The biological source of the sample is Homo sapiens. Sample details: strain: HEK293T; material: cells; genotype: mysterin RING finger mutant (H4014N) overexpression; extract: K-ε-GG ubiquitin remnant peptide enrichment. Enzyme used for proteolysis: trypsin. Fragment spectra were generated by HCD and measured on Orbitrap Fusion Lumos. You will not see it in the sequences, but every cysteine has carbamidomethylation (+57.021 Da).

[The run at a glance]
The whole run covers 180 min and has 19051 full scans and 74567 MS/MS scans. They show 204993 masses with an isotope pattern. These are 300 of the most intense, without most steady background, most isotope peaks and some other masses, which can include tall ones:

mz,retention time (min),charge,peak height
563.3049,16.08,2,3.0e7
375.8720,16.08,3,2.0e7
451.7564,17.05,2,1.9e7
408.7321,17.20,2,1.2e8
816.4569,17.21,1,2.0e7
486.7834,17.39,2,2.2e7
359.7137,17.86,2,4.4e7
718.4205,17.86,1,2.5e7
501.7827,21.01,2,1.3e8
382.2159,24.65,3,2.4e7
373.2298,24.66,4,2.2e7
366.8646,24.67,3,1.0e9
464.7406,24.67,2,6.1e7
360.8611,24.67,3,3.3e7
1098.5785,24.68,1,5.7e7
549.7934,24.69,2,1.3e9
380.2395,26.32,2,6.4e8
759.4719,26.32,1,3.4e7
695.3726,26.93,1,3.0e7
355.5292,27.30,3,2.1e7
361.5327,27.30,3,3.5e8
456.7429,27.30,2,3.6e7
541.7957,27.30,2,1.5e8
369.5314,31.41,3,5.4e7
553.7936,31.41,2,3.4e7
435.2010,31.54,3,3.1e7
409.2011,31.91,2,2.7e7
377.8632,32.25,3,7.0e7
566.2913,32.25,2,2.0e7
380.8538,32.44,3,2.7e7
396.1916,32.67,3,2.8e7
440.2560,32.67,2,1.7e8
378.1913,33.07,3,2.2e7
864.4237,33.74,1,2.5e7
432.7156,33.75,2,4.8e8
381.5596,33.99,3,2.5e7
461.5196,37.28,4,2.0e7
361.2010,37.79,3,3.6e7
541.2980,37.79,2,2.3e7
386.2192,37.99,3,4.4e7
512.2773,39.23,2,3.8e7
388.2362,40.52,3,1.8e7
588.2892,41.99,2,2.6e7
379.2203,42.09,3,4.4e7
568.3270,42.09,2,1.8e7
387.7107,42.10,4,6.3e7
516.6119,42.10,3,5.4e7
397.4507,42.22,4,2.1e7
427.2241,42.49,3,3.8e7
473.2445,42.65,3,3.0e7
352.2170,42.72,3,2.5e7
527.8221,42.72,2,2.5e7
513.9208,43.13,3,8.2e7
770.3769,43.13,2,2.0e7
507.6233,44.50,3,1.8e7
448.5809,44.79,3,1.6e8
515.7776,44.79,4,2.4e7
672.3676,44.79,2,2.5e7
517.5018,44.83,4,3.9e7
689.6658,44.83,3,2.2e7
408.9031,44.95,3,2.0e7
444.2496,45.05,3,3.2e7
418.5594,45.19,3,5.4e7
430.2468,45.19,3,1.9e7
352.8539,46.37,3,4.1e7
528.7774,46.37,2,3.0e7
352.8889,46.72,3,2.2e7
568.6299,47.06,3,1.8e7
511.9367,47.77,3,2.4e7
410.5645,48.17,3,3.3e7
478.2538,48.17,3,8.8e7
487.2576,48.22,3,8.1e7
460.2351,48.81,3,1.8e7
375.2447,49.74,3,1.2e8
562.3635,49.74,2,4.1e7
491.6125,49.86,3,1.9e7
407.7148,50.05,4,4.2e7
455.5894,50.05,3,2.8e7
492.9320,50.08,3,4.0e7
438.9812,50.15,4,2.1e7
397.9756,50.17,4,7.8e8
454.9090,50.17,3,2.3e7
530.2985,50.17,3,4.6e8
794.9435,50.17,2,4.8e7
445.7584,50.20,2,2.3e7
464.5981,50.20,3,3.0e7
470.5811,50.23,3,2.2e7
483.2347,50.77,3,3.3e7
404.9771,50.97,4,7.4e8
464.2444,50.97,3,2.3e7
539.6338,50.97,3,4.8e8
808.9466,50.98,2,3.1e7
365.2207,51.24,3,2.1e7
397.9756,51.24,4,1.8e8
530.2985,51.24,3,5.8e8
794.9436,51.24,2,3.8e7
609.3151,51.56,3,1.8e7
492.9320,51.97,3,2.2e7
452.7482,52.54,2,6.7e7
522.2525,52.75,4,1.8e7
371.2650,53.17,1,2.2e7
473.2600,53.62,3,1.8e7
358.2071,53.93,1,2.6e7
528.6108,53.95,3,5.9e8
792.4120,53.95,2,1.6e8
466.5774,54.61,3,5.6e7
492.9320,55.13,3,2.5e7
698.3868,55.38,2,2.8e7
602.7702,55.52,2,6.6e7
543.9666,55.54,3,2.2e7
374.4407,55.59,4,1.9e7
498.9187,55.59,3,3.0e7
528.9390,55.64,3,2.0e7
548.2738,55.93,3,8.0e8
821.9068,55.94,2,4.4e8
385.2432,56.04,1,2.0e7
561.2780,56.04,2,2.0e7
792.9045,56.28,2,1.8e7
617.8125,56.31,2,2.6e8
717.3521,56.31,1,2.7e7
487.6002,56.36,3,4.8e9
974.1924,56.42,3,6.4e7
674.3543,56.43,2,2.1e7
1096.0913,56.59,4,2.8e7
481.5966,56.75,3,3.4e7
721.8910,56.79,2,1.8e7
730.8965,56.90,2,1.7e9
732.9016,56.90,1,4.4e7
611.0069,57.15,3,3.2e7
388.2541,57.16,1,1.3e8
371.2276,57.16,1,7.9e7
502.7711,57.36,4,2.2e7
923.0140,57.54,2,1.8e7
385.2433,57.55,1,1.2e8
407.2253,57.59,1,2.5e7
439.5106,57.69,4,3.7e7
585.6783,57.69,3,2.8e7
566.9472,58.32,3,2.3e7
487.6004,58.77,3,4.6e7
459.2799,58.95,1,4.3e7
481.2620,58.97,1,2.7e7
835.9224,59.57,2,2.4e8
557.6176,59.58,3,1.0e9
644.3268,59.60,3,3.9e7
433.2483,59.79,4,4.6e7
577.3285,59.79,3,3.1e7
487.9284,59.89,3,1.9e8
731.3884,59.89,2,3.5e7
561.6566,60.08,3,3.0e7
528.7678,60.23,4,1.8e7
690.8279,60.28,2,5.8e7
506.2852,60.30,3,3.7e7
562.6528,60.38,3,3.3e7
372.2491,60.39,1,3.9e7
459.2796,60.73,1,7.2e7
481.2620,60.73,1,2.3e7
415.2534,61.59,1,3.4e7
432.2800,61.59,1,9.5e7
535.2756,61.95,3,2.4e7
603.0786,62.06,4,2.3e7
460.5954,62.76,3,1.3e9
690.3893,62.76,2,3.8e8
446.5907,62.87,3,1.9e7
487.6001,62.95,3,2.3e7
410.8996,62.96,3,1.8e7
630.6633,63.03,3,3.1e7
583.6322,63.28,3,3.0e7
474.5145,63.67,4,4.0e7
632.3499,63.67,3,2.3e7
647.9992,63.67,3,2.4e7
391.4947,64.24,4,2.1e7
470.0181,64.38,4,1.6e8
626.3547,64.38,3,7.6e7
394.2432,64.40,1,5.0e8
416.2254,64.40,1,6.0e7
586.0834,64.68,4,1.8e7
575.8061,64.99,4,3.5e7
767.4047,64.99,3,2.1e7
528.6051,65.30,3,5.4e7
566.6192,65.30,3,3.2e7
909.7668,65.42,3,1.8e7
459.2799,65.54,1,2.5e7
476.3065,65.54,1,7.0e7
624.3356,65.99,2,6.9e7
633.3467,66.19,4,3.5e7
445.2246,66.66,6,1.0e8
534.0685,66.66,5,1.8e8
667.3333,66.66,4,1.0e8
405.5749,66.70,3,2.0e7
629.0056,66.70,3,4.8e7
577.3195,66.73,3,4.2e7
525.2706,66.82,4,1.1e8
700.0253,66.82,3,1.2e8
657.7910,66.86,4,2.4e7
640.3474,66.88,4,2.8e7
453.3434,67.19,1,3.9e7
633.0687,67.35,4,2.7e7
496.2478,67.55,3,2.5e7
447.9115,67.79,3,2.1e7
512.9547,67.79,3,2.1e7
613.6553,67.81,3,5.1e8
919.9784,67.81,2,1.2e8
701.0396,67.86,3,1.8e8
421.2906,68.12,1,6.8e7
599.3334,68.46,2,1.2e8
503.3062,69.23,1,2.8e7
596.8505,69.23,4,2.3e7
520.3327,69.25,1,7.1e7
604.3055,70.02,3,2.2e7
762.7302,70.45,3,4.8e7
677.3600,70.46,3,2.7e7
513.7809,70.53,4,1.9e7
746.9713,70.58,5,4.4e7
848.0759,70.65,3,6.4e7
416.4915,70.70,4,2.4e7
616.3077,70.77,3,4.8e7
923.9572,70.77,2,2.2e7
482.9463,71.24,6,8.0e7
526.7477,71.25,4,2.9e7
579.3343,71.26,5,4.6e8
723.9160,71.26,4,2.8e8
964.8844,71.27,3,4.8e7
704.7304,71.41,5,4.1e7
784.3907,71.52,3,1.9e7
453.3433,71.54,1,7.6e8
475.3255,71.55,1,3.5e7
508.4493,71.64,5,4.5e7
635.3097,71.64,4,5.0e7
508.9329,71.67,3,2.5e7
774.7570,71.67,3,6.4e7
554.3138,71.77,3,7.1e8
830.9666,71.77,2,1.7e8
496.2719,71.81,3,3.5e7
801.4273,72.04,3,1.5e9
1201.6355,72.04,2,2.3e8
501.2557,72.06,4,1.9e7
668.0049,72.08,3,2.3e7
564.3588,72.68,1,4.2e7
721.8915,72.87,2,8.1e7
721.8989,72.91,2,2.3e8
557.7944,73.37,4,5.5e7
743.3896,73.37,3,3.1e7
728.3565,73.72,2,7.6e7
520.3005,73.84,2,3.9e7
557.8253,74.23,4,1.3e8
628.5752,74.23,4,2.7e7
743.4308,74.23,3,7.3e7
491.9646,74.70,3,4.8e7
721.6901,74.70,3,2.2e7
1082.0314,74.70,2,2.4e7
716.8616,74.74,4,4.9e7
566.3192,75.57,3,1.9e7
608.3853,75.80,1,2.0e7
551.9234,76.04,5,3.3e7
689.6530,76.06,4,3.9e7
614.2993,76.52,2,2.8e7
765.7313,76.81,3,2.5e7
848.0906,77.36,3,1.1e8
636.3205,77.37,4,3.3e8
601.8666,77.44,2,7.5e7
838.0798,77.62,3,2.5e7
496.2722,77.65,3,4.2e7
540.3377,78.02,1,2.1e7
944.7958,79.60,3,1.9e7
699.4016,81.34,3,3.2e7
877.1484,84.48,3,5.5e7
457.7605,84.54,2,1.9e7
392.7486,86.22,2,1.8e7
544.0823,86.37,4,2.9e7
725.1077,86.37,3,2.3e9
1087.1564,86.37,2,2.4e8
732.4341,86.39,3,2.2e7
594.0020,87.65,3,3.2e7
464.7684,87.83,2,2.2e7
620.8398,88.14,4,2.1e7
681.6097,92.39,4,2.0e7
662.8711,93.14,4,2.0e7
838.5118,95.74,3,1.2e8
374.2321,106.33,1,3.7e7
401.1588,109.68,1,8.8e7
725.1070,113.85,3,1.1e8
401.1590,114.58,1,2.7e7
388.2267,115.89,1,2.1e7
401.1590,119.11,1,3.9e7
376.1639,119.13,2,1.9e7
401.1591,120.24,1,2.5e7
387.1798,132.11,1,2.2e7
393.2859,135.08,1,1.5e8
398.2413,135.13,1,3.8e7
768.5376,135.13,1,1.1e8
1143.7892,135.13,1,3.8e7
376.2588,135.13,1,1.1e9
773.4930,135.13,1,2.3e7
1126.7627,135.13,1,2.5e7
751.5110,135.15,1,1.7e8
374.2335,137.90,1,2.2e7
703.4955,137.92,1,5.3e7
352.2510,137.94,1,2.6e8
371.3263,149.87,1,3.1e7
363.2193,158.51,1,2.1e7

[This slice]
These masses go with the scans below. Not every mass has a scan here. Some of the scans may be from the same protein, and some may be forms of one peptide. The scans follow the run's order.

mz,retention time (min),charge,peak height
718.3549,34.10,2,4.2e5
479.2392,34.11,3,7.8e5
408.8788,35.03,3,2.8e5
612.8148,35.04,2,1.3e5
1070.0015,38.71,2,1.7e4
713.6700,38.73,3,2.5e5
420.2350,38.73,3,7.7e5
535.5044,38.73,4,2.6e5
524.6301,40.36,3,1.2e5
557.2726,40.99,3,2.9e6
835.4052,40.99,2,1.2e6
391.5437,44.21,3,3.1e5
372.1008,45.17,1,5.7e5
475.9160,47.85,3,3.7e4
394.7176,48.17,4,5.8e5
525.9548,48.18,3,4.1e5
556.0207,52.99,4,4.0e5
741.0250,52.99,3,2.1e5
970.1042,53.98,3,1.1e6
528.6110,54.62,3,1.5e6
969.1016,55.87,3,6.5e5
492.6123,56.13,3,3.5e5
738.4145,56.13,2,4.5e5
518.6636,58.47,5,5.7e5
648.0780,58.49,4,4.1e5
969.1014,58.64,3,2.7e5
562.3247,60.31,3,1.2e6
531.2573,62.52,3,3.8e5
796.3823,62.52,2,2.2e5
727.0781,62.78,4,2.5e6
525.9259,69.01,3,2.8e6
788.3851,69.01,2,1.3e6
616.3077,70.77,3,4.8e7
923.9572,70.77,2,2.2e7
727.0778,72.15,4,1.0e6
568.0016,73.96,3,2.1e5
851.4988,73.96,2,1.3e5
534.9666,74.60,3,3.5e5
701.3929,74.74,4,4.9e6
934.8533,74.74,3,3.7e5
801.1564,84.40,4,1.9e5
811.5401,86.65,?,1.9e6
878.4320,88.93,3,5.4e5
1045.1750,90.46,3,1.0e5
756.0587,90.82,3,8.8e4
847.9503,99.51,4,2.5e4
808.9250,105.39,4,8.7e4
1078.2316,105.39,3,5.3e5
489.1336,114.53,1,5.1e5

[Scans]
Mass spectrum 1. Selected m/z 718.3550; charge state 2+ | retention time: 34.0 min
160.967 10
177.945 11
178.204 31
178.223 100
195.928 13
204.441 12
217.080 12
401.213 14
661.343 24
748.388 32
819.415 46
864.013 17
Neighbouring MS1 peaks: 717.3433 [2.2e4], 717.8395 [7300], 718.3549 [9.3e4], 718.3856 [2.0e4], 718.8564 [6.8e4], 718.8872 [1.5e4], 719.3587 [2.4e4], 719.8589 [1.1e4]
Likeliest peptide: TDTGK[GG]ASGNLETK
Est. probability: 90%
Lower-ranked matches: nothing close
From: Non-selective voltage-gated ion channel VDAC3 (VDAC3, Q9Y277)
Peaks accounted for: {"b2+": 217.080, "y8-H2O++": 401.213, "y6+": 661.343, "y7+": 748.388, "y8+": 819.415}

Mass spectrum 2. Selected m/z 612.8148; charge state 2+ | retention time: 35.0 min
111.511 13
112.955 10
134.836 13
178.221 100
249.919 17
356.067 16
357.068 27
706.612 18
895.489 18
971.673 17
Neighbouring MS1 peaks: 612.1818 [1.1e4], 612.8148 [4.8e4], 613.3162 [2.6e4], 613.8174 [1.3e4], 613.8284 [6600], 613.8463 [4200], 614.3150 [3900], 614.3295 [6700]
Likeliest peptide: ASGNLETK[GG]YK
Est. probability: 50%
Lower-ranked matches: ASGNLETKYK[GG] [5%]; none of these [45%]
The site of the modification is ambiguous.
From: Non-selective voltage-gated ion channel VDAC3 (VDAC3, Q9Y277), if the peptide is right
Fragments explained for the leading candidate: {"y6+": 895.489}

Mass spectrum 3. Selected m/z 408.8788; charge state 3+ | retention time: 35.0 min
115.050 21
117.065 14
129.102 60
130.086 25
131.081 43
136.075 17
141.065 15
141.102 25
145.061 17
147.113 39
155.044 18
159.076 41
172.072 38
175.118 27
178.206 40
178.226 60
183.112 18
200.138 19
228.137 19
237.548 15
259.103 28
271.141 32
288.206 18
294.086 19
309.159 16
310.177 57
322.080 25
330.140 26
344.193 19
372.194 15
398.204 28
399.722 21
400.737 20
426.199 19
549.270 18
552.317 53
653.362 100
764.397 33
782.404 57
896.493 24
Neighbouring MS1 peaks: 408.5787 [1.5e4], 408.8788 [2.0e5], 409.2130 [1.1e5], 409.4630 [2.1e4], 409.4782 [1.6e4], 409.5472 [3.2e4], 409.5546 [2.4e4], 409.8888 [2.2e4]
Likeliest peptide: ASGNLETK[GG]YK
Est. probability: 99%
Lower-ranked matches: nothing close
From: Non-selective voltage-gated ion channel VDAC3 (VDAC3, Q9Y277)
Peaks accounted for: {"int SG-CO": 117.065, "y1-H2O+": 129.102, "y1-NH3+": 130.086, "a2+": 131.081, "immonium Y": 136.075, "b2-H2O+": 141.065, "int SG": 145.061, "y1+": 147.113, "b2+": 159.076, "int GN": 172.072, "int SGN": 259.103, "y2+": 310.177, "b4+": 330.140, "int TK[GG]": 344.193, "b5-NH3+": 426.199, "y3+": 552.317, "y4+": 653.362, "y5-H2O+": 764.397, "y5+": 782.404}

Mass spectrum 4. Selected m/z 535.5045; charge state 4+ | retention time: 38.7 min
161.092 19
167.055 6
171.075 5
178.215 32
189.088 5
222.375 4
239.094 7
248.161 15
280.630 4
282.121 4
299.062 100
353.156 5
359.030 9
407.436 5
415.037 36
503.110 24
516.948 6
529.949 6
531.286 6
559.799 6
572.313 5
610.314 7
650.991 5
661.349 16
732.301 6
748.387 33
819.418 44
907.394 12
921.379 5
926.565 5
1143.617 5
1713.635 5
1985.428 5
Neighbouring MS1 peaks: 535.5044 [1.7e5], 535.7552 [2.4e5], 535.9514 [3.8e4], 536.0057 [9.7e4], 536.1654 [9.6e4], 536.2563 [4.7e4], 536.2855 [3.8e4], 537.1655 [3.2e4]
Relative to scan 1, the neutral mass is about 703.29 Da heavier. Shared peaks include that scan's y6+, y7+ and y8+.
Likeliest peptide: STSGHAYTDTGK[GG]ASGNLETK
Est. probability: 90%
Lower-ranked matches: nothing close
From: Non-selective voltage-gated ion channel VDAC3 (VDAC3, Q9Y277)
Peaks accounted for: {"a2+": 161.092, "b2-H2O+": 171.075, "b2+": 189.088, "y2+": 248.161, "int SGH": 282.121, "int SGHA": 353.156, "y9++": 531.286, "y10++": 559.799, "y11++": 610.314, "y6+": 661.349, "y7+": 748.387, "y8+": 819.418}

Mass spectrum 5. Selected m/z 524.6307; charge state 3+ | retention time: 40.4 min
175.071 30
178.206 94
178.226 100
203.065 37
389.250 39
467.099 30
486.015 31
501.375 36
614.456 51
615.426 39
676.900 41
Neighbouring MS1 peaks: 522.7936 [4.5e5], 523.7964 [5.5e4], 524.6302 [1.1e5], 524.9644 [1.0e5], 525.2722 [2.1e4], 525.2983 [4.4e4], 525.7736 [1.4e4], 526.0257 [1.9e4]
Likeliest peptide: SDQK[GG]QEQLLLKK
Est. probability: 50%
Lower-ranked matches: SDQKQEQLLLK[GG]K [30%]; SDQKQEQLLLKK[GG] [5%]
The site of the modification is ambiguous.
From: Signal transducer and activator of transcription 1-alpha/beta (STAT1, P42224)
Fragments explained for the leading candidate: {"a2+": 175.071, "b2+": 203.065, "y4+": 501.375, "y5+": 614.456, "y10-NH3++": 676.900}

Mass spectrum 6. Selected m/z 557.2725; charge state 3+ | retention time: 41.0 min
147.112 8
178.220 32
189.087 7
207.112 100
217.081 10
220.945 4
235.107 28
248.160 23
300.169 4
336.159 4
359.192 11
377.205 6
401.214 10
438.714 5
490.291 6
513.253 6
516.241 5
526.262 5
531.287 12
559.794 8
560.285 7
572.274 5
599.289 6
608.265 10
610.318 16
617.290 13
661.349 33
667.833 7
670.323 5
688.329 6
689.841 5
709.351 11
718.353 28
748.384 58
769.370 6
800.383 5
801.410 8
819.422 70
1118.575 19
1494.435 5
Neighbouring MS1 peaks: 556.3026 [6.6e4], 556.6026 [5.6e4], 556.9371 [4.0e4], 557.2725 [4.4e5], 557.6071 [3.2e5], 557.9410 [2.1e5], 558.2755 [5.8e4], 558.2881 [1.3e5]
Against scan 1, this peptide measures about 234.10 Da heavier. Shared peaks include that scan's y6+, y7+ and y8+.
Likeliest peptide: AYTDTGK[GG]ASGNLETK
Est. probability: 99%
Lower-ranked matches: nothing close
From: Non-selective voltage-gated ion channel VDAC3 (VDAC3, Q9Y277)
Peaks accounted for: {"y1+": 147.112, "int TD-CO": 189.087, "a2+": 207.112, "int TD": 217.081, "b2+": 235.107, "y2+": 248.160, "int GK[GG]": 300.169, "b3+": 336.159, "y3-H2O+": 359.192, "y3+": 377.205, "y8-H2O++": 401.214, "y4+": 490.291, "int DTGK[GG]": 516.241, "y9++": 531.287, "y10++": 559.794, "y11++": 610.318, "y6+": 661.349, "y12++": 667.833, "y13-H2O++": 709.351, "y13++": 718.353, "y7+": 748.384, "y8-H2O+": 801.410, "y8+": 819.422, "y10+": 1118.575}

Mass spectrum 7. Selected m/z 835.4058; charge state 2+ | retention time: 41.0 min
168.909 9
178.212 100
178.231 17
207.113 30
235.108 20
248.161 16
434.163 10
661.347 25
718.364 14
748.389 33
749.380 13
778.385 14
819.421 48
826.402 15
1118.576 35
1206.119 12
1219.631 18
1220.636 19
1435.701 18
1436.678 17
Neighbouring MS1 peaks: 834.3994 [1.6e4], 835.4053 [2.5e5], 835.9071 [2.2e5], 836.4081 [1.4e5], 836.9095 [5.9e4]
Same neutral mass as scan 6, in a different charge state and at about the same time. Shared peaks include scan 6's b2+, y2+, y6+, y7+, y8+ and y10+.
Likeliest peptide: AYTDTGK[GG]ASGNLETK
Est. probability: 99%
Lower-ranked matches: nothing close
From: Non-selective voltage-gated ion channel VDAC3 (VDAC3, Q9Y277)
Peaks accounted for: {"a2+": 207.113, "b2+": 235.108, "y2+": 248.161, "y6+": 661.347, "y7+": 748.389, "y8+": 819.421, "prec-H2O++": 826.402, "y10+": 1118.576, "y11+": 1219.631, "y11+ iso1": 1220.636, "y13+": 1435.701}

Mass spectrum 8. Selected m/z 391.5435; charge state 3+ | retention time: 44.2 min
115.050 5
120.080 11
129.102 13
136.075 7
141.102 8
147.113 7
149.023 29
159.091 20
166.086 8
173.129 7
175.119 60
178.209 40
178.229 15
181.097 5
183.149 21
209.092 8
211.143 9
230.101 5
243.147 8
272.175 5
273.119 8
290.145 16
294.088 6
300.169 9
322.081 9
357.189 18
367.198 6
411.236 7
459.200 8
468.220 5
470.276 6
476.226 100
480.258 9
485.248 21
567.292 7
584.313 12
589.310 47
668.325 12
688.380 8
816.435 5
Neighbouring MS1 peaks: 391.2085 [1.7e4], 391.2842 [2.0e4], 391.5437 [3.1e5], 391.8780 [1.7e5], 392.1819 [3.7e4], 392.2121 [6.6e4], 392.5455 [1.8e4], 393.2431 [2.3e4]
Likeliest peptide: NK[GG]QVLWDR
Est. probability: 99%
Lower-ranked matches: nothing close
From: Signal transducer and activator of transcription 1-alpha/beta (STAT1, P42224)
Peaks accounted for: {"immonium W": 159.091, "y1+": 175.119, "y3-NH3++": 230.101, "int LW-CO": 272.175, "y2-NH3+": 273.119, "y2+": 290.145, "int LW": 300.169, "b2+": 357.189, "y3-NH3+": 459.200, "b3-NH3+": 468.220, "int K[GG]QV": 470.276, "y3+": 476.226, "b3+": 485.248, "b4-NH3+": 567.292, "b4+": 584.313, "y4+": 589.310, "y5+": 688.380, "y6+": 816.435}

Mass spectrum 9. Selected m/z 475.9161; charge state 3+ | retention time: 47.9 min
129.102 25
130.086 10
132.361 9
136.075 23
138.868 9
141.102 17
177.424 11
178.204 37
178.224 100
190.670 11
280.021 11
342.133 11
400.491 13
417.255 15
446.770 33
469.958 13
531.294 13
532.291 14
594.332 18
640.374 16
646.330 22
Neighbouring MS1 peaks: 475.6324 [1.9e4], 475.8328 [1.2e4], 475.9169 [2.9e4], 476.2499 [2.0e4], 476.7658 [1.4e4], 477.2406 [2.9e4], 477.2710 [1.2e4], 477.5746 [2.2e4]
Likeliest peptide: KMYLMLDNK[GG]R
Est. probability: 90%
Lower-ranked matches: nothing close
From: Signal transducer and activator of transcription 1-alpha/beta (STAT1, P42224)
Peaks accounted for: {"immonium Y": 136.075, "y2+": 417.255, "y3+": 531.294, "y4+": 646.330}

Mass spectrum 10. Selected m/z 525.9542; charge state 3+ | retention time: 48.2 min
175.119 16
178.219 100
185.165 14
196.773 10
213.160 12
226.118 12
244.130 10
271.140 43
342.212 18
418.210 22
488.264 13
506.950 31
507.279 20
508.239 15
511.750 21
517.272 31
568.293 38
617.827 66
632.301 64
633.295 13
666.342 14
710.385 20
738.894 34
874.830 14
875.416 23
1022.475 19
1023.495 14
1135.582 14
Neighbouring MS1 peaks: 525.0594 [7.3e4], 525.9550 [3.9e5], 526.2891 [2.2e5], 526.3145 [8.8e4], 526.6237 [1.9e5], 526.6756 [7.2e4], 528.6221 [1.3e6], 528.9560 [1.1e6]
Likeliest peptide: VK[GG]VLFDKDVNER
Est. probability: 99%
Lower-ranked matches: nothing close
From: Signal transducer and activator of transcription 1-alpha/beta (STAT1, P42224)
Peaks accounted for: {"y1+": 175.119, "int VL-CO": 185.165, "int VL": 213.160, "int DK": 244.130, "b2+": 342.212, "y3+": 418.210, "y8++": 511.750, "y4+": 517.272, "y9++": 568.293, "y10++": 617.827, "y5+": 632.301, "y11++": 738.894, "y7+": 875.416, "y8+": 1022.475, "y9+": 1135.582}

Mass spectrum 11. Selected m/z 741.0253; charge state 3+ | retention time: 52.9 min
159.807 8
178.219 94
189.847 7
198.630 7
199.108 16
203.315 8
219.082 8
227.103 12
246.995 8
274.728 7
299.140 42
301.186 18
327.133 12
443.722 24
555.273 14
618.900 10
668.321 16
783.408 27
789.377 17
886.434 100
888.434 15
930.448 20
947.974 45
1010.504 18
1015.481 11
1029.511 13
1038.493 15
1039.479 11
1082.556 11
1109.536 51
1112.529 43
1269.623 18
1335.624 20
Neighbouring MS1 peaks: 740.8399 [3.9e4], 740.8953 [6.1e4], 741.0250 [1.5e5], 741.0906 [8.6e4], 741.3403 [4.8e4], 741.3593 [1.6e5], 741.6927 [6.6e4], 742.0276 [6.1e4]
Likeliest peptide: YYSRPK[GG]EAPEPMELDGPK
Est. probability: 90%
Lower-ranked matches: nothing close
From: Signal transducer and activator of transcription 1-alpha/beta (STAT1, P42224)
Peaks accounted for: {"int PE-CO": 199.108, "int PE": 227.103, "a2+": 299.140, "y3+": 301.186, "b2+": 327.133, "y8++": 443.722, "b8++": 555.273, "b10++": 668.321, "y7+": 789.377, "y8+": 886.434, "y16++": 947.974, "a7+": 1010.504, "y9+": 1015.481, "y17++": 1029.511, "b7+": 1038.493, "b8+": 1109.536, "y10+": 1112.529, "b10+": 1335.624}

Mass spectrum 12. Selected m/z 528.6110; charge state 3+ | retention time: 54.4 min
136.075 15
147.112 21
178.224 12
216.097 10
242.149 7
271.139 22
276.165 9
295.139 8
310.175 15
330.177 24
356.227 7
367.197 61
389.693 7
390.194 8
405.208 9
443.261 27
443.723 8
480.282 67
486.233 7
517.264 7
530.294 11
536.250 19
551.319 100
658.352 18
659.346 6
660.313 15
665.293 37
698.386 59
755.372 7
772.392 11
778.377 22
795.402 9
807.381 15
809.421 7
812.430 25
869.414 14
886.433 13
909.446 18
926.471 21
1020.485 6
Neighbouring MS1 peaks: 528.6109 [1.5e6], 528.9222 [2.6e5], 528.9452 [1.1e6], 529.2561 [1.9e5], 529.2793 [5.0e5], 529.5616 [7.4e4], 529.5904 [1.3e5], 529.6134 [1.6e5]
Likeliest peptide: SK[GG]LSQNNFALGYK
Est. probability: 99%
Lower-ranked matches: nothing close
From: Non-selective voltage-gated ion channel VDAC3 (VDAC3, Q9Y277)
Peaks accounted for: {"immonium Y": 136.075, "y1+": 147.112, "int SQ": 216.097, "int ALG": 242.149, "y5++": 276.165, "y2+": 310.175, "b2+": 330.177, "int K[GG]L": 356.227, "y3+": 367.197, "b3+": 443.261, "b7++": 443.723, "y4+": 480.282, "b4+": 530.294, "y5+": 551.319, "b5+": 658.352, "y6+": 698.386, "b6-NH3+": 755.372, "b6+": 772.392, "y7-NH3+": 795.402, "y7+": 812.430, "b7-NH3+": 869.414, "b7+": 886.433, "y8-NH3+": 909.446, "y8+": 926.471}

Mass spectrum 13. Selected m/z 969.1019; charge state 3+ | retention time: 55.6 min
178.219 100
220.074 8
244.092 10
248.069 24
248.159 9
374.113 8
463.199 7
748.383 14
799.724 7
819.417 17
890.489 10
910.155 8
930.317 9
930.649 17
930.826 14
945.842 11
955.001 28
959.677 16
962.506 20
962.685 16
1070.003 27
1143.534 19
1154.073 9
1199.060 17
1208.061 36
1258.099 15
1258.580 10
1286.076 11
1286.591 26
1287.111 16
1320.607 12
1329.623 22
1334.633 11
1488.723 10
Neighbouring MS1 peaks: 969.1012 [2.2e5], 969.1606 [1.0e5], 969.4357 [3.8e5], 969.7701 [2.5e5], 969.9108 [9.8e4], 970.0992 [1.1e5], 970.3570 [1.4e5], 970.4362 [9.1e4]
Against scan 4, this peptide measures about 766.29 Da heavier. Recurring here: that scan's y2+, y7+ and y8+.
Likeliest peptide: SCSGVEFSTSGHAYTDTGK[GG]ASGNLETK
Est. probability: 90%
Lower-ranked matches: nothing close
From: Non-selective voltage-gated ion channel VDAC3 (VDAC3, Q9Y277)
Peaks accounted for: {"a2+": 220.074, "b2+": 248.069, "y2+": 248.159, "b4-H2O+": 374.113, "y7+": 748.383, "y8+": 819.417, "y20++": 1070.003, "y21++": 1143.534, "y22-H2O++": 1199.060, "y22++": 1208.061, "y25-H2O++": 1320.607, "y25++": 1329.623, "y12+": 1334.633}

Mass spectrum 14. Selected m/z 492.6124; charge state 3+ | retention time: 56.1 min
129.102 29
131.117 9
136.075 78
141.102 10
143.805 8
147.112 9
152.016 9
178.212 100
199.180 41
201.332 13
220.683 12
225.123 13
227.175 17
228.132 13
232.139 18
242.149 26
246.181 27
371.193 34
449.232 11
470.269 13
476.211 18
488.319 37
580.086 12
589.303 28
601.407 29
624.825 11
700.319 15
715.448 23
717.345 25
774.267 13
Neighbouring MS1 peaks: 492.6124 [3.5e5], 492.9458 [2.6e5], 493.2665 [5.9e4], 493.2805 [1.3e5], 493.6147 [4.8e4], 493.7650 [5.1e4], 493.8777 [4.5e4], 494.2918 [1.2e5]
Likeliest peptide: LQELNYNLK[GG]VK
Est. probability: 99%
Lower-ranked matches: nothing close
From: Signal transducer and activator of transcription 1-alpha/beta (STAT1, P42224)
Peaks accounted for: {"y1-H2O+": 129.102, "immonium Y": 136.075, "y1+": 147.112, "b2-NH3+": 225.123, "b2+": 242.149, "y2+": 246.181, "b3+": 371.193, "int NLK[GG]": 470.269, "y3+": 488.319, "y4+": 601.407, "y5+": 715.448}

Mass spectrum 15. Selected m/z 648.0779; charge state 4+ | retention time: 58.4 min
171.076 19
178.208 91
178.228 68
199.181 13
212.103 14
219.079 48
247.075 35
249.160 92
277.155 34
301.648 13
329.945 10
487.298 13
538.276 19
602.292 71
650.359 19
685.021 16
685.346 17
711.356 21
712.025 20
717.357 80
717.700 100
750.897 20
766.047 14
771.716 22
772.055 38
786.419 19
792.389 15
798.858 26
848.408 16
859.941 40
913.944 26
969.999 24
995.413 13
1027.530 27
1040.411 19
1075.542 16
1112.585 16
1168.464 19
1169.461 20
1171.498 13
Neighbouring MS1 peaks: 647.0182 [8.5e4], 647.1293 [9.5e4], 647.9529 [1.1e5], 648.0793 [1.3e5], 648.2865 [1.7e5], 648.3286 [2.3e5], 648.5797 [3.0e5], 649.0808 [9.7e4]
Likeliest peptide: YLYPNIDKDHAFGK[GG]YYSRPK
Est. probability: 85%
Lower-ranked matches: none of these [15%]
From: Signal transducer and activator of transcription 1-alpha/beta (STAT1, P42224)
Peaks accounted for: {"a2+": 249.160, "b2+": 277.155, "y4+": 487.298, "y17++++": 538.276, "y5+": 650.359, "y16+++": 685.021, "y17+++": 717.357, "y18+++": 771.716, "y18+++ iso1": 772.055, "y15++": 969.999, "y17++": 1075.542, "y8+": 1112.585}

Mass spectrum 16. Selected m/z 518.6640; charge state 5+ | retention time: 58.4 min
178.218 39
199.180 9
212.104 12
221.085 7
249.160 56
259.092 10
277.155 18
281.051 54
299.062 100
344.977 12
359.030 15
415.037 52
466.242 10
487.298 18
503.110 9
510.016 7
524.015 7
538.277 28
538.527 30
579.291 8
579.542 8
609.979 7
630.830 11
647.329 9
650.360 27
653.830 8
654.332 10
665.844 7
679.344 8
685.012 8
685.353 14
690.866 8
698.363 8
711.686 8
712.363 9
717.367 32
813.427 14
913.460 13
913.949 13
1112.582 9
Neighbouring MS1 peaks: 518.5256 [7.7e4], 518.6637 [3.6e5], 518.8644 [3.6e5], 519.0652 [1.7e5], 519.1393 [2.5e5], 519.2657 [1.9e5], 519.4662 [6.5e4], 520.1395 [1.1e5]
The same neutral mass as scan 15, in a different charge state and at about the same time. Recurring here: that scan's b2+, y4+, y5+, y8+, y16+++ and y17+++.
Likeliest peptide: YLYPNIDKDHAFGK[GG]YYSRPK
Est. probability: 85%
Lower-ranked matches: none of these [15%]
From: Signal transducer and activator of transcription 1-alpha/beta (STAT1, P42224)
Peaks accounted for: {"a2+": 249.160, "b2+": 277.155, "y4+": 487.298, "y5+": 650.360, "y10++": 665.844, "y16+++": 685.012, "y17+++": 717.367, "y6+": 813.427, "y14++": 913.460, "y8+": 1112.582}

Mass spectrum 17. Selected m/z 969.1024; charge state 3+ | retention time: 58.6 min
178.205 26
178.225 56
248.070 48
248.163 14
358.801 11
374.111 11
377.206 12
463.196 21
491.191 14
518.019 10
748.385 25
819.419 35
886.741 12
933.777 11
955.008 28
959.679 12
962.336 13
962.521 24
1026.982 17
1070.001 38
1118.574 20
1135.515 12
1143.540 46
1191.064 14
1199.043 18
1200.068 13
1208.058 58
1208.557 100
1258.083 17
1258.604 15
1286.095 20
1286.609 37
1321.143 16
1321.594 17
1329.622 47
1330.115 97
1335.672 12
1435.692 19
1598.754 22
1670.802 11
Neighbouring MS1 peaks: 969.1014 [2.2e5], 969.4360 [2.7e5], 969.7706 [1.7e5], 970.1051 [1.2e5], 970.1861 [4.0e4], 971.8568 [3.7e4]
Same precursor as scan 13, but 3 min later. Recurring here: scan 13's b2+, y2+, y7+, y8+, y20++, y21++, y22++ and y25++.
Likeliest peptide: SCSGVEFSTSGHAYTDTGK[GG]ASGNLETK
Est. probability: 90%
Lower-ranked matches: nothing close
From: Non-selective voltage-gated ion channel VDAC3 (VDAC3, Q9Y277)
Peaks accounted for: {"b2+": 248.070, "y2+": 248.163, "b4-H2O+": 374.111, "y3+": 377.206, "a5+": 463.196, "b5+": 491.191, "y7+": 748.385, "y8+": 819.419, "y25+++": 886.741, "y20++": 1070.001, "y10+": 1118.574, "y21++": 1143.540, "y22-H2O++": 1199.043, "y22++": 1208.058, "y22++ iso1": 1208.557, "y24++": 1286.095, "y25++": 1329.622, "y25++ iso1": 1330.115, "y13+": 1435.692, "y14+": 1598.754}

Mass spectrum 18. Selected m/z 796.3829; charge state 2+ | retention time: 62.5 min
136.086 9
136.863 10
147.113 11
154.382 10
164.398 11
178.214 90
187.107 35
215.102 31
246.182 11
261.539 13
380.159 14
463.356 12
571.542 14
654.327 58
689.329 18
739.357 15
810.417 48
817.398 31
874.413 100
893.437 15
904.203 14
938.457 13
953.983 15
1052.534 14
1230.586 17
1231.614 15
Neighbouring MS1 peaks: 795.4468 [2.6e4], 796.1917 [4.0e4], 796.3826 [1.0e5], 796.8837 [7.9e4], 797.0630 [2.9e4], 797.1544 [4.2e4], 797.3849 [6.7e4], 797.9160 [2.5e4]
Likeliest peptide: DVFNK[GG]GYGFGM[Oxidation]VK
Est. probability: 99%
Lower-ranked matches: nothing close
From: Non-selective voltage-gated ion channel VDAC3 (VDAC3, Q9Y277)
Peaks accounted for: {"y1+": 147.113, "a2+": 187.107, "b2+": 215.102, "y2+": 246.182, "y6+": 654.327, "y11++": 689.329, "y8-CH4SO+": 810.417, "y7+": 817.398, "y8+": 874.413, "y10+": 1230.586}

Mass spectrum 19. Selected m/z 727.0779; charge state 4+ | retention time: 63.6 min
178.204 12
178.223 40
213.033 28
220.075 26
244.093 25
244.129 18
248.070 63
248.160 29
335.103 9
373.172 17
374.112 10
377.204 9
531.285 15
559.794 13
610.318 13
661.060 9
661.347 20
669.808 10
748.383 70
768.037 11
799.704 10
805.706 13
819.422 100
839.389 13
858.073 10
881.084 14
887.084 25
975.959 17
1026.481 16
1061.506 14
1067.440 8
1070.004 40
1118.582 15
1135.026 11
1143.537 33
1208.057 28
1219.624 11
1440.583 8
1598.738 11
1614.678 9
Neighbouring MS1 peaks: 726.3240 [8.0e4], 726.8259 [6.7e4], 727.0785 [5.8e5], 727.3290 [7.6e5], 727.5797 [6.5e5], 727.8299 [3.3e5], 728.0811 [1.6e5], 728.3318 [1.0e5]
Same neutral mass as scan 13, in a different charge state, but 8 min later. The peaks in common include scan 13's b2+, y2+, y7+, y8+, y20++, y21++ and y22++.
Likeliest peptide: SCSGVEFSTSGHAYTDTGK[GG]ASGNLETK
Est. probability: 99%
Lower-ranked matches: nothing close
From: Non-selective voltage-gated ion channel VDAC3 (VDAC3, Q9Y277)
Peaks accounted for: {"a2+": 220.075, "int SGV": 244.129, "b2+": 248.070, "y2+": 248.160, "b3+": 335.103, "int SGVE": 373.172, "b4-H2O+": 374.112, "y3+": 377.204, "y9++": 531.285, "y10++": 559.794, "y11++": 610.318, "y6+": 661.347, "y7+": 748.383, "y22+++": 805.706, "y8+": 819.422, "y18++": 975.959, "y19++": 1026.481, "y20++": 1070.004, "y10+": 1118.582, "y21-NH3++": 1135.026, "y21++": 1143.537, "y22++": 1208.057, "y11+": 1219.624}

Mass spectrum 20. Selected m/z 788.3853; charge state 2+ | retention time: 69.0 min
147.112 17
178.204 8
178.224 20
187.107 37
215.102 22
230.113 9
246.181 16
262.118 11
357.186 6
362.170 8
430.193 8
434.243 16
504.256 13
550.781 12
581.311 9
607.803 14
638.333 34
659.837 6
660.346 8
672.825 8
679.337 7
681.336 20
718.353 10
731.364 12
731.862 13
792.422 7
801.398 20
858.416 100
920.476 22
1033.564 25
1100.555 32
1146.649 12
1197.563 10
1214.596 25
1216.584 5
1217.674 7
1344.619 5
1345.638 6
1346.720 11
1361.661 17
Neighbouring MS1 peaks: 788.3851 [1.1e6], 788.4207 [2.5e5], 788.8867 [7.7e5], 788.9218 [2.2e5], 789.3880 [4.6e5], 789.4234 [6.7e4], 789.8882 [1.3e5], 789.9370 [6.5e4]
Relative to scan 18, this peptide measures about 16.00 Da lighter. Recurring here: that scan's b2+, y1+ and y2+. Moved by the same mass, divided by the ion's charge: that scan's y6+ to 638.333, y7+ to 801.398, y8+ to 858.416, y10+ to 1214.596, y11++ to 681.336.
Likeliest peptide: DVFNK[GG]GYGFGMVK
Est. probability: 99%
Lower-ranked matches: nothing close
From: Non-selective voltage-gated ion channel VDAC3 (VDAC3, Q9Y277)
Peaks accounted for: {"y1+": 147.112, "a2+": 187.107, "b2+": 215.102, "y2+": 246.181, "int FN": 262.118, "int NK[GG]": 357.186, "b3+": 362.170, "y4+": 434.243, "int FNK[GG]": 504.256, "y9++": 550.781, "y5+": 581.311, "y10++": 607.803, "y6+": 638.333, "y11-NH3++": 672.825, "y11++": 681.336, "b5+": 718.353, "y7+": 801.398, "y8+": 858.416, "y9+": 1100.555, "y10-NH3+": 1197.563, "y10+": 1214.596, "y11+": 1361.661}

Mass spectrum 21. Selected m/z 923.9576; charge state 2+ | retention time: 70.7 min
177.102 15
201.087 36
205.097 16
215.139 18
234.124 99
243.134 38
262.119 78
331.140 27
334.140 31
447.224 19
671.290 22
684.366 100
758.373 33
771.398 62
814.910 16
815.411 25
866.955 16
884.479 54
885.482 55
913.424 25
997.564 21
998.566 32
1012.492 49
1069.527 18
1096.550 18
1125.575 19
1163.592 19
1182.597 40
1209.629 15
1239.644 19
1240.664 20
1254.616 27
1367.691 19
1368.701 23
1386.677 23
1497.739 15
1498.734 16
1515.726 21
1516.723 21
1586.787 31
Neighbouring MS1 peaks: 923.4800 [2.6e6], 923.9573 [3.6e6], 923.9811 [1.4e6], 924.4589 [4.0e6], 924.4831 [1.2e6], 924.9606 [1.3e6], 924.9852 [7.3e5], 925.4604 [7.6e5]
Likeliest peptide: NFSAGGHK[GG]VGLGFELEA
Est. probability: 99%
Lower-ranked matches: nothing close
From: Non-selective voltage-gated ion channel VDAC3 (VDAC3, Q9Y277)
Peaks accounted for: {"int GF-CO": 177.102, "y2-H2O+": 201.087, "int GF": 205.097, "int EL-CO": 215.139, "a2+": 234.124, "int EL": 243.134, "b2+": 262.119, "b3-H2O+": 331.140, "int GFE": 334.140, "int LGFE": 447.224, "b7+": 671.290, "b14++": 758.373, "b15++": 814.910, "b15++ iso1": 815.411, "b8+": 913.424, "b9+": 1012.492, "b10+": 1069.527, "b11+": 1182.597, "b12+": 1239.644, "b13-H2O+": 1368.701, "b13+": 1386.677, "b14-H2O+": 1497.739, "b14-H2O+ iso1": 1498.734, "b14+": 1515.726, "b14+ iso1": 1516.723}

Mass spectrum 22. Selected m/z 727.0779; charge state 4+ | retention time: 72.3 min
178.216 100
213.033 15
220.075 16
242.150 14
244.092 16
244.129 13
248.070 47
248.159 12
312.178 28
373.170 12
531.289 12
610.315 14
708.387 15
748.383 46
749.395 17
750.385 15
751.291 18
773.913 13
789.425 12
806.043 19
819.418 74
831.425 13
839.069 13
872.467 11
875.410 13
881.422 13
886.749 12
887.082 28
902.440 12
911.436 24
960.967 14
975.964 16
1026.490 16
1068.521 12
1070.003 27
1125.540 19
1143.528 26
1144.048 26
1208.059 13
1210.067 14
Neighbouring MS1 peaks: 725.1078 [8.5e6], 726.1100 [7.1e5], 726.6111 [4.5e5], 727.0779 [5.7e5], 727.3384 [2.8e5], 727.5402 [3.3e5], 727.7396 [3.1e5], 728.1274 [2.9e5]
Same precursor as scan 19, but 9 min later. Recurring here: that scan's y8+, y9++, y11++, y18++, y19++, y20++, y21++ and y22++.
Likeliest peptide: SCSGVEFSTSGHAYTDTGK[GG]ASGNLETK
Est. probability: 90%
Lower-ranked matches: nothing close
From: Non-selective voltage-gated ion channel VDAC3 (VDAC3, Q9Y277)
Peaks accounted for: {"a2+": 220.075, "int SGV": 244.129, "b2+": 248.070, "y2+": 248.159, "int SGVE": 373.170, "y9++": 531.289, "y11++": 610.315, "y7+": 748.383, "y8+": 819.418, "y25+++": 886.749, "y25+++ iso1": 887.082, "y18++": 975.964, "y19++": 1026.490, "y20++": 1070.003, "y21++": 1143.528, "y22++": 1208.059}

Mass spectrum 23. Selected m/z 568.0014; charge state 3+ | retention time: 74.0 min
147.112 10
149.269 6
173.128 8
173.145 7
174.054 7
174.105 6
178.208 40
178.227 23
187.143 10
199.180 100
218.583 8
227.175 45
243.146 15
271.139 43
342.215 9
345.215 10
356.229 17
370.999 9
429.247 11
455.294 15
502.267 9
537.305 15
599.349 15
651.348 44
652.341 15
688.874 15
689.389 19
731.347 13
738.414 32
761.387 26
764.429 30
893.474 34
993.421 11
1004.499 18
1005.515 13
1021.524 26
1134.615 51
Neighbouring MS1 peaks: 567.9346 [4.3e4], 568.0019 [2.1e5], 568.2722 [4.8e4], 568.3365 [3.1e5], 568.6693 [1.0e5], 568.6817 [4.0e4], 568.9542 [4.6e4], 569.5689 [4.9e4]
Likeliest peptide: LLVK[GG]LQELNYNLK
Est. probability: 99%
Lower-ranked matches: nothing close
From: Signal transducer and activator of transcription 1-alpha/beta (STAT1, P42224)
Peaks accounted for: {"y1+": 147.112, "a2+": 199.180, "b2+": 227.175, "int VK[GG]": 342.215, "y3-H2O+": 356.229, "int LVK[GG]": 455.294, "y8-H2O++": 502.267, "y4+": 537.305, "y5+": 651.348, "y10++": 688.874, "y11++": 738.414, "y6+": 764.429, "y7+": 893.474, "y8-NH3+": 1004.499, "y8+": 1021.524, "y9+": 1134.615}

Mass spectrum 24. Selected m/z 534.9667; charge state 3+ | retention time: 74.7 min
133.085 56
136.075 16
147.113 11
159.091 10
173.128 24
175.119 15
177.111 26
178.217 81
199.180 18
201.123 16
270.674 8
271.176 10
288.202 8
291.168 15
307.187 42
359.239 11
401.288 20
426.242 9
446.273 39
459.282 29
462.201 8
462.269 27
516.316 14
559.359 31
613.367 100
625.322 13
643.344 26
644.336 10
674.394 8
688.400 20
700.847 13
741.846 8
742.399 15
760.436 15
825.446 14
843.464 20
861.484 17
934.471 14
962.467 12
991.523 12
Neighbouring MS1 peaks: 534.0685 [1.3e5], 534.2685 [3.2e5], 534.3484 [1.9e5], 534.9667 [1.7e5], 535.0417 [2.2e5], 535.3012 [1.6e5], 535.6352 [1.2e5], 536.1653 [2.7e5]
Likeliest peptide: K[GG]ELSAVTFPDIIR
Est. probability: 99%
Lower-ranked matches: nothing close
From: Signal transducer and activator of transcription 1-alpha/beta (STAT1, P42224)
Peaks accounted for: {"y1+": 175.119, "y2-NH3+": 271.176, "y2+": 288.202, "y5++": 307.187, "y3+": 401.288, "y4+": 516.316, "y5+": 613.367, "b5+": 643.344, "y6+": 760.436, "b7-H2O+": 825.446, "b7+": 843.464, "y7+": 861.484}

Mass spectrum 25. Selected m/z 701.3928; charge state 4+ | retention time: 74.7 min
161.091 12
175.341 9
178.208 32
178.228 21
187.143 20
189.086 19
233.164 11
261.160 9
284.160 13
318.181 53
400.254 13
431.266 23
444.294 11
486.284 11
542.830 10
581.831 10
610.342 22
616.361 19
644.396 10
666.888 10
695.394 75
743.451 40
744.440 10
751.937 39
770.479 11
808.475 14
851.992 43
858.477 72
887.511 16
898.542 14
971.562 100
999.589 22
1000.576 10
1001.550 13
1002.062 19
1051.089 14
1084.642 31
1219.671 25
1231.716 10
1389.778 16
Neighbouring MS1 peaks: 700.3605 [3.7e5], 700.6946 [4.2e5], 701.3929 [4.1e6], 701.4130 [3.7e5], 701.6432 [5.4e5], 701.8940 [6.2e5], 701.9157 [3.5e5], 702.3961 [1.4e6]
Likeliest peptide: TSLSAK[GG]VNNASLIGLGYTQTLRPGVK
Est. probability: 99%
Lower-ranked matches: nothing close
From: Non-selective voltage-gated ion channel VDAC3 (VDAC3, Q9Y277)
Peaks accounted for: {"a2+": 161.091, "b2+": 189.086, "b3-H2O+": 284.160, "y4+": 400.254, "y10++": 581.831, "y11++": 610.342, "y12++": 666.888, "y13++": 695.394, "y14++": 751.937, "y7+": 770.479, "y15++": 808.475, "y16++": 851.992, "y17++": 887.511, "y8+": 898.542, "y9+": 999.589, "y19++": 1001.550, "y20++": 1051.089, "y11+": 1219.671, "y13+": 1389.778}

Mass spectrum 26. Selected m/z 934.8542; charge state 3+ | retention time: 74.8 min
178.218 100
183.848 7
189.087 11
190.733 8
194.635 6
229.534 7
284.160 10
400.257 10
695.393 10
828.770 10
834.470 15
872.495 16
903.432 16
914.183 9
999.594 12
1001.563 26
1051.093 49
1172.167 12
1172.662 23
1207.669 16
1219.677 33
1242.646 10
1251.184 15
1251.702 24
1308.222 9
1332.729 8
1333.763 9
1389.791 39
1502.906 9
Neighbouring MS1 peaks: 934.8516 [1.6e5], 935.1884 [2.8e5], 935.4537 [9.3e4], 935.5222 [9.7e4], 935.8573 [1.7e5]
The same neutral mass as scan 25, in a different charge state and at about the same time. Shared peaks include scan 25's b2+, y4+, y9+, y11+, y13+, y13++, y19++ and y20++.
Likeliest peptide: TSLSAK[GG]VNNASLIGLGYTQTLRPGVK
Est. probability: 90%
Lower-ranked matches: nothing close
From: Non-selective voltage-gated ion channel VDAC3 (VDAC3, Q9Y277)
Peaks accounted for: {"b2+": 189.087, "b3-H2O+": 284.160, "y4+": 400.257, "y13++": 695.393, "y23+++": 834.470, "y9+": 999.594, "y19++": 1001.563, "y20++": 1051.093, "y21++": 1172.167, "y21++ iso1": 1172.662, "y22++": 1207.669, "y11+": 1219.677, "y23++": 1251.184, "y13+": 1389.791}

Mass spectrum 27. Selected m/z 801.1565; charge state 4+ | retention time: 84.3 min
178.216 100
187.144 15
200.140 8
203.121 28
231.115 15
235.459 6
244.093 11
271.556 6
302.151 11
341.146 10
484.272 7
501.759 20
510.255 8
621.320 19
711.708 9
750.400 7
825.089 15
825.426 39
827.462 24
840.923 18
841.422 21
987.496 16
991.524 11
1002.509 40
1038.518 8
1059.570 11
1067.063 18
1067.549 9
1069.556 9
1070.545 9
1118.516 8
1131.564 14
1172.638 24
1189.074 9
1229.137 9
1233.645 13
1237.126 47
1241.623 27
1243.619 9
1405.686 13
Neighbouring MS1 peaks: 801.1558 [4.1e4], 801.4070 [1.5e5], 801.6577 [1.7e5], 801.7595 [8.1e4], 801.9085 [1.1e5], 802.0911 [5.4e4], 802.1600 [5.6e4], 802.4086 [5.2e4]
Likeliest peptide: VMAAENIPENPLK[GG]YLYPNIDKDHAFGK
Est. probability: 60%
Lower-ranked matches: none of these [40%]
From: Signal transducer and activator of transcription 1-alpha/beta (STAT1, P42224), if the peptide is right
Peaks accounted for: {"a2+": 203.121, "b2+": 231.115, "b3+": 302.151, "int PEN": 341.146, "y11++": 621.320, "y17+++": 711.708, "y20+++": 825.089, "y20+++ iso1": 825.426, "y14++": 840.923, "y14++ iso1": 841.422, "y17++": 1067.063, "y20++": 1237.126, "y11+": 1241.623}

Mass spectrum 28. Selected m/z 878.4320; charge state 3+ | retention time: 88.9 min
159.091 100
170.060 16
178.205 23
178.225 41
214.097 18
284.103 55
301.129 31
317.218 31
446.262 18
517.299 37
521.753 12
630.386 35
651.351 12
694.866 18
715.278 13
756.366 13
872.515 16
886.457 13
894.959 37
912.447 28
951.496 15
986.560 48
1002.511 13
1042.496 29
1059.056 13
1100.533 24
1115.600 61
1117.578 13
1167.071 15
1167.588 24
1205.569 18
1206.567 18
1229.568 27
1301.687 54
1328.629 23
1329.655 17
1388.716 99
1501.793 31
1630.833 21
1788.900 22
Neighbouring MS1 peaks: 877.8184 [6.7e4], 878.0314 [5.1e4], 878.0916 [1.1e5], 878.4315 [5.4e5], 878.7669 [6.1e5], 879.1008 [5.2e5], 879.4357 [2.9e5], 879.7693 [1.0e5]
Likeliest peptide: WNTDNTLGTEISWENK[GG]LAEGLK
Est. probability: 99%
Lower-ranked matches: nothing close
From: Non-selective voltage-gated ion channel VDAC3 (VDAC3, Q9Y277)
Peaks accounted for: {"immonium W": 159.091, "b2-NH3+": 284.103, "b2+": 301.129, "y3+": 317.218, "y4+": 446.262, "y5+": 517.299, "y6+": 630.386, "y10++": 651.351, "y11++": 694.866, "b6-NH3+": 715.278, "y7+": 872.515, "y15-NH3++": 886.457, "y15++": 894.959, "y16++": 951.496, "y8+": 986.560, "y18++": 1059.056, "y9+": 1115.600, "y20++": 1167.071, "y10+": 1301.687, "y11+": 1388.716, "y12+": 1501.793, "y13+": 1630.833, "y15+": 1788.900}

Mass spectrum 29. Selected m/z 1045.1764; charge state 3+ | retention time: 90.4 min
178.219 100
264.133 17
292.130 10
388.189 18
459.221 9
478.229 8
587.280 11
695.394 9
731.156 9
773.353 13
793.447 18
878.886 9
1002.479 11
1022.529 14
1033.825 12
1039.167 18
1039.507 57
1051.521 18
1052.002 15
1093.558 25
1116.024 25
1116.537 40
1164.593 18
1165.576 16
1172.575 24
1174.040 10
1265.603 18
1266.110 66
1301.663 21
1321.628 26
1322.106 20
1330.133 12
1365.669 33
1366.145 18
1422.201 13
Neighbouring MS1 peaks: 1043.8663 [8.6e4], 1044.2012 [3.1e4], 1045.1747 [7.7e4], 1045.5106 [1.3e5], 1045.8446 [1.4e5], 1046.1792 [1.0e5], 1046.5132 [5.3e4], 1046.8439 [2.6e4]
Likeliest peptide: QYLAQWLEK[GG]QDWEHAANDVSFATIR
Est. probability: 90%
Lower-ranked matches: nothing close
From: Signal transducer and activator of transcription 1-alpha/beta (STAT1, P42224)
Peaks accounted for: {"a2+": 264.133, "b2+": 292.130, "b3-NH3+": 388.189, "b4-NH3+": 459.221, "b5-NH3+": 587.280, "b6-NH3+": 773.353, "y7+": 793.447, "y9+": 1022.529, "prec-H2O+++": 1039.167, "prec-NH3+++": 1039.507, "y17++": 1051.521, "y10+": 1093.558, "y18++": 1116.024, "y11+": 1164.593, "y19++": 1172.575, "y20++": 1265.603, "y12+": 1301.663}

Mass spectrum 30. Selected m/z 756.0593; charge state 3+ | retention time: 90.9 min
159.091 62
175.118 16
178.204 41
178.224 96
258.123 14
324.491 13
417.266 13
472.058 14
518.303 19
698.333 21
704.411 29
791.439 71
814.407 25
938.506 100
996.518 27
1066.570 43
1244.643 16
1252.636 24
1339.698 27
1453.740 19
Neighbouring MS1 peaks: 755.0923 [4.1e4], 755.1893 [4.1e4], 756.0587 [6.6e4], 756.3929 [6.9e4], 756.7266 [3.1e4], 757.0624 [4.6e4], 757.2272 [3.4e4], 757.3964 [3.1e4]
Likeliest peptide: WAQLSEVLSWQFSSVTK[GG]R
Est. probability: 99%
Lower-ranked matches: nothing close
From: Signal transducer and activator of transcription 1-alpha/beta (STAT1, P42224)
Peaks accounted for: {"immonium W": 159.091, "y1+": 175.118, "b2+": 258.123, "y3+": 518.303, "y5+": 704.411, "y6+": 791.439, "b7+": 814.407, "y7+": 938.506, "b9-H2O+": 996.518, "y8+": 1066.570, "y9+": 1252.636, "y10+": 1339.698}

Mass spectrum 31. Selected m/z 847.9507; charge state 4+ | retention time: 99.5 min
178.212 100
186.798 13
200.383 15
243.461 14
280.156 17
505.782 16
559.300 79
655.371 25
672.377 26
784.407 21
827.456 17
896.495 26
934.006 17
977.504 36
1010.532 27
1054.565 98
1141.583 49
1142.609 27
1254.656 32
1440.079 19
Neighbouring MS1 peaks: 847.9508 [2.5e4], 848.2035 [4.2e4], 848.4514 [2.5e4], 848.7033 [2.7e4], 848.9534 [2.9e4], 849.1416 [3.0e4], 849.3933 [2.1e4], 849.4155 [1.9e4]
Likeliest peptide: RGLNVDQLNMLGEK[GG]LLGPNASPDGLIPWTR
Est. probability: 60%
Lower-ranked matches: none of these [40%]
From: Signal transducer and activator of transcription 1-alpha/beta (STAT1, P42224), if the peptide is right
Peaks accounted for: {"y4++": 280.156, "b9++": 505.782, "y4+": 559.300, "y5+": 672.377, "b8+": 896.495, "b9+": 1010.532, "y9+": 1054.565, "b10+": 1141.583, "b11+": 1254.656}

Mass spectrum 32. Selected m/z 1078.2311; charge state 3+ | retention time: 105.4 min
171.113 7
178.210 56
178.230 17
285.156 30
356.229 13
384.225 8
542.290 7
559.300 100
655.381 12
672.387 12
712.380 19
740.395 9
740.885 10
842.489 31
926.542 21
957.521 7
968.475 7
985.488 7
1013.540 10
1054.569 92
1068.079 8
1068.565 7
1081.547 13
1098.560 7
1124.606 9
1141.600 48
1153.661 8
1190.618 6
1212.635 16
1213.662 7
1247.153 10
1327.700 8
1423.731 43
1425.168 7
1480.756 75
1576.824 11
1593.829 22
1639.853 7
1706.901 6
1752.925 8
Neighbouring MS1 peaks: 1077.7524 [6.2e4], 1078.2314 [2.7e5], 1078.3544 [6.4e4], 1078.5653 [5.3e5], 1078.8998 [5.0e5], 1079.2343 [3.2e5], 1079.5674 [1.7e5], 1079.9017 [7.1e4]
Likeliest peptide: GLNVDQLNMLGEK[GG]LLGPNASPDGLIPWTR
Est. probability: 99%
Lower-ranked matches: nothing close
From: Signal transducer and activator of transcription 1-alpha/beta (STAT1, P42224)
Peaks accounted for: {"b2+": 171.113, "b3+": 285.156, "a4+": 356.229, "b4+": 384.225, "int LGEK[GG]": 542.290, "y4+": 559.300, "y5+": 672.387, "y13++": 712.380, "b7+": 740.395, "y14++": 740.885, "y7+": 842.489, "y8+": 957.521, "b9+": 985.488, "y9+": 1054.569, "y19++": 1068.079, "b10-NH3+": 1081.547, "b10+": 1098.560, "y20++": 1124.606, "y10+": 1141.600, "y11+": 1212.635, "y22++": 1247.153, "y13+": 1423.731, "y14+": 1480.756, "y15-NH3+": 1576.824, "y15+": 1593.829, "b14+": 1639.853, "y16+": 1706.901, "b15+": 1752.925}

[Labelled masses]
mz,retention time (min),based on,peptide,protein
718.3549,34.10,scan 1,TDTGK[GG]ASGNLETK,VDAC3
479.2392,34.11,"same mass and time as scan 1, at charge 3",TDTGK[GG]ASGNLETK,VDAC3
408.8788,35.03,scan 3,ASGNLETK[GG]YK,VDAC3
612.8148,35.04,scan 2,ASGNLETK[GG]YK (uncertain),"VDAC3, if the peptide is right"
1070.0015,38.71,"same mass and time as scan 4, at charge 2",STSGHAYTDTGK[GG]ASGNLETK,VDAC3
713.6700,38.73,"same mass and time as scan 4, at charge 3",STSGHAYTDTGK[GG]ASGNLETK,VDAC3
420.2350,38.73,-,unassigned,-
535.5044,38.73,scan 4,STSGHAYTDTGK[GG]ASGNLETK,VDAC3
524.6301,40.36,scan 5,SDQK[GG]QEQLLLKK (site uncertain),STAT1
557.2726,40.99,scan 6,AYTDTGK[GG]ASGNLETK,VDAC3
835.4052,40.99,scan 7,AYTDTGK[GG]ASGNLETK,VDAC3
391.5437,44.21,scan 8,NK[GG]QVLWDR,STAT1
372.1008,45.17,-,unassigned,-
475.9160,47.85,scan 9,KMYLMLDNK[GG]R,STAT1
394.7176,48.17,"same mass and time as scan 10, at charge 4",VK[GG]VLFDKDVNER,STAT1
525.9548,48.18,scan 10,VK[GG]VLFDKDVNER,STAT1
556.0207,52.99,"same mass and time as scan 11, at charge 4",YYSRPK[GG]EAPEPMELDGPK,STAT1
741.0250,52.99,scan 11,YYSRPK[GG]EAPEPMELDGPK,STAT1
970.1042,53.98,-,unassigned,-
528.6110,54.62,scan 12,SK[GG]LSQNNFALGYK,VDAC3
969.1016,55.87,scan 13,SCSGVEFSTSGHAYTDTGK[GG]ASGNLETK,VDAC3
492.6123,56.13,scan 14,LQELNYNLK[GG]VK,STAT1
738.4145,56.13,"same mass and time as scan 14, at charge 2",LQELNYNLK[GG]VK,STAT1
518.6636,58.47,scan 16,YLYPNIDKDHAFGK[GG]YYSRPK,STAT1
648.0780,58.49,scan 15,YLYPNIDKDHAFGK[GG]YYSRPK,STAT1
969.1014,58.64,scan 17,SCSGVEFSTSGHAYTDTGK[GG]ASGNLETK,VDAC3
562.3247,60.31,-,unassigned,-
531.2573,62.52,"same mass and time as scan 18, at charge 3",DVFNK[GG]GYGFGM[Oxidation]VK,VDAC3
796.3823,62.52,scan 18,DVFNK[GG]GYGFGM[Oxidation]VK,VDAC3
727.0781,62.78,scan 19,SCSGVEFSTSGHAYTDTGK[GG]ASGNLETK,VDAC3
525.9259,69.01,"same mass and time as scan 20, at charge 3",DVFNK[GG]GYGFGMVK,VDAC3
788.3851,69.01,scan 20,DVFNK[GG]GYGFGMVK,VDAC3
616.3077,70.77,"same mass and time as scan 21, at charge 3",NFSAGGHK[GG]VGLGFELEA,VDAC3
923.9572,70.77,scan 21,NFSAGGHK[GG]VGLGFELEA,VDAC3
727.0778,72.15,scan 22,SCSGVEFSTSGHAYTDTGK[GG]ASGNLETK,VDAC3
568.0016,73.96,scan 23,LLVK[GG]LQELNYNLK,STAT1
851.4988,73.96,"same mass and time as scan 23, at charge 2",LLVK[GG]LQELNYNLK,STAT1
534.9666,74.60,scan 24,K[GG]ELSAVTFPDIIR,STAT1
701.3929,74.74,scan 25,TSLSAK[GG]VNNASLIGLGYTQTLRPGVK,VDAC3
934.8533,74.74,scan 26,TSLSAK[GG]VNNASLIGLGYTQTLRPGVK,VDAC3
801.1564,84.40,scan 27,VMAAENIPENPLK[GG]YLYPNIDKDHAFGK (uncertain),"STAT1, if the peptide is right"
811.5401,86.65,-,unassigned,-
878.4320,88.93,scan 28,WNTDNTLGTEISWENK[GG]LAEGLK,VDAC3
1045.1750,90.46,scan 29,QYLAQWLEK[GG]QDWEHAANDVSFATIR,STAT1
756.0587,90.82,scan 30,WAQLSEVLSWQFSSVTK[GG]R,STAT1
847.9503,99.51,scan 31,RGLNVDQLNMLGEK[GG]LLGPNASPDGLIPWTR (uncertain),"STAT1, if the peptide is right"
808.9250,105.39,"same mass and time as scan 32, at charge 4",GLNVDQLNMLGEK[GG]LLGPNASPDGLIPWTR,STAT1
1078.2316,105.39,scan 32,GLNVDQLNMLGEK[GG]LLGPNASPDGLIPWTR,STAT1
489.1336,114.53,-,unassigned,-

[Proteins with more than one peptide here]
- Scans 1, 3, 4, 6, 7, 12, 13, 17, 18, 19, 20, 21, 22, 25, 26 and 28: 10 peptides of Non-selective voltage-gated ion channel VDAC3 (VDAC3, Q9Y277). These scans cover residues 16-28, 35-63, 75-96, 162-174, 231-256 and 267-283 of its 283 residues. Scan 2 may belong here too.
- Scans 5, 8, 9, 10, 11, 14, 15, 16, 23, 24, 29, 30 and 32: 12 peptides of Signal transducer and activator of transcription 1-alpha/beta (STAT1, P42224). These scans cover residues 32-56, 190-210, 297-304, 347-371, 495-541, 637-649 and 666-697 of its 750 residues. Scans 27 and 31 may belong here too.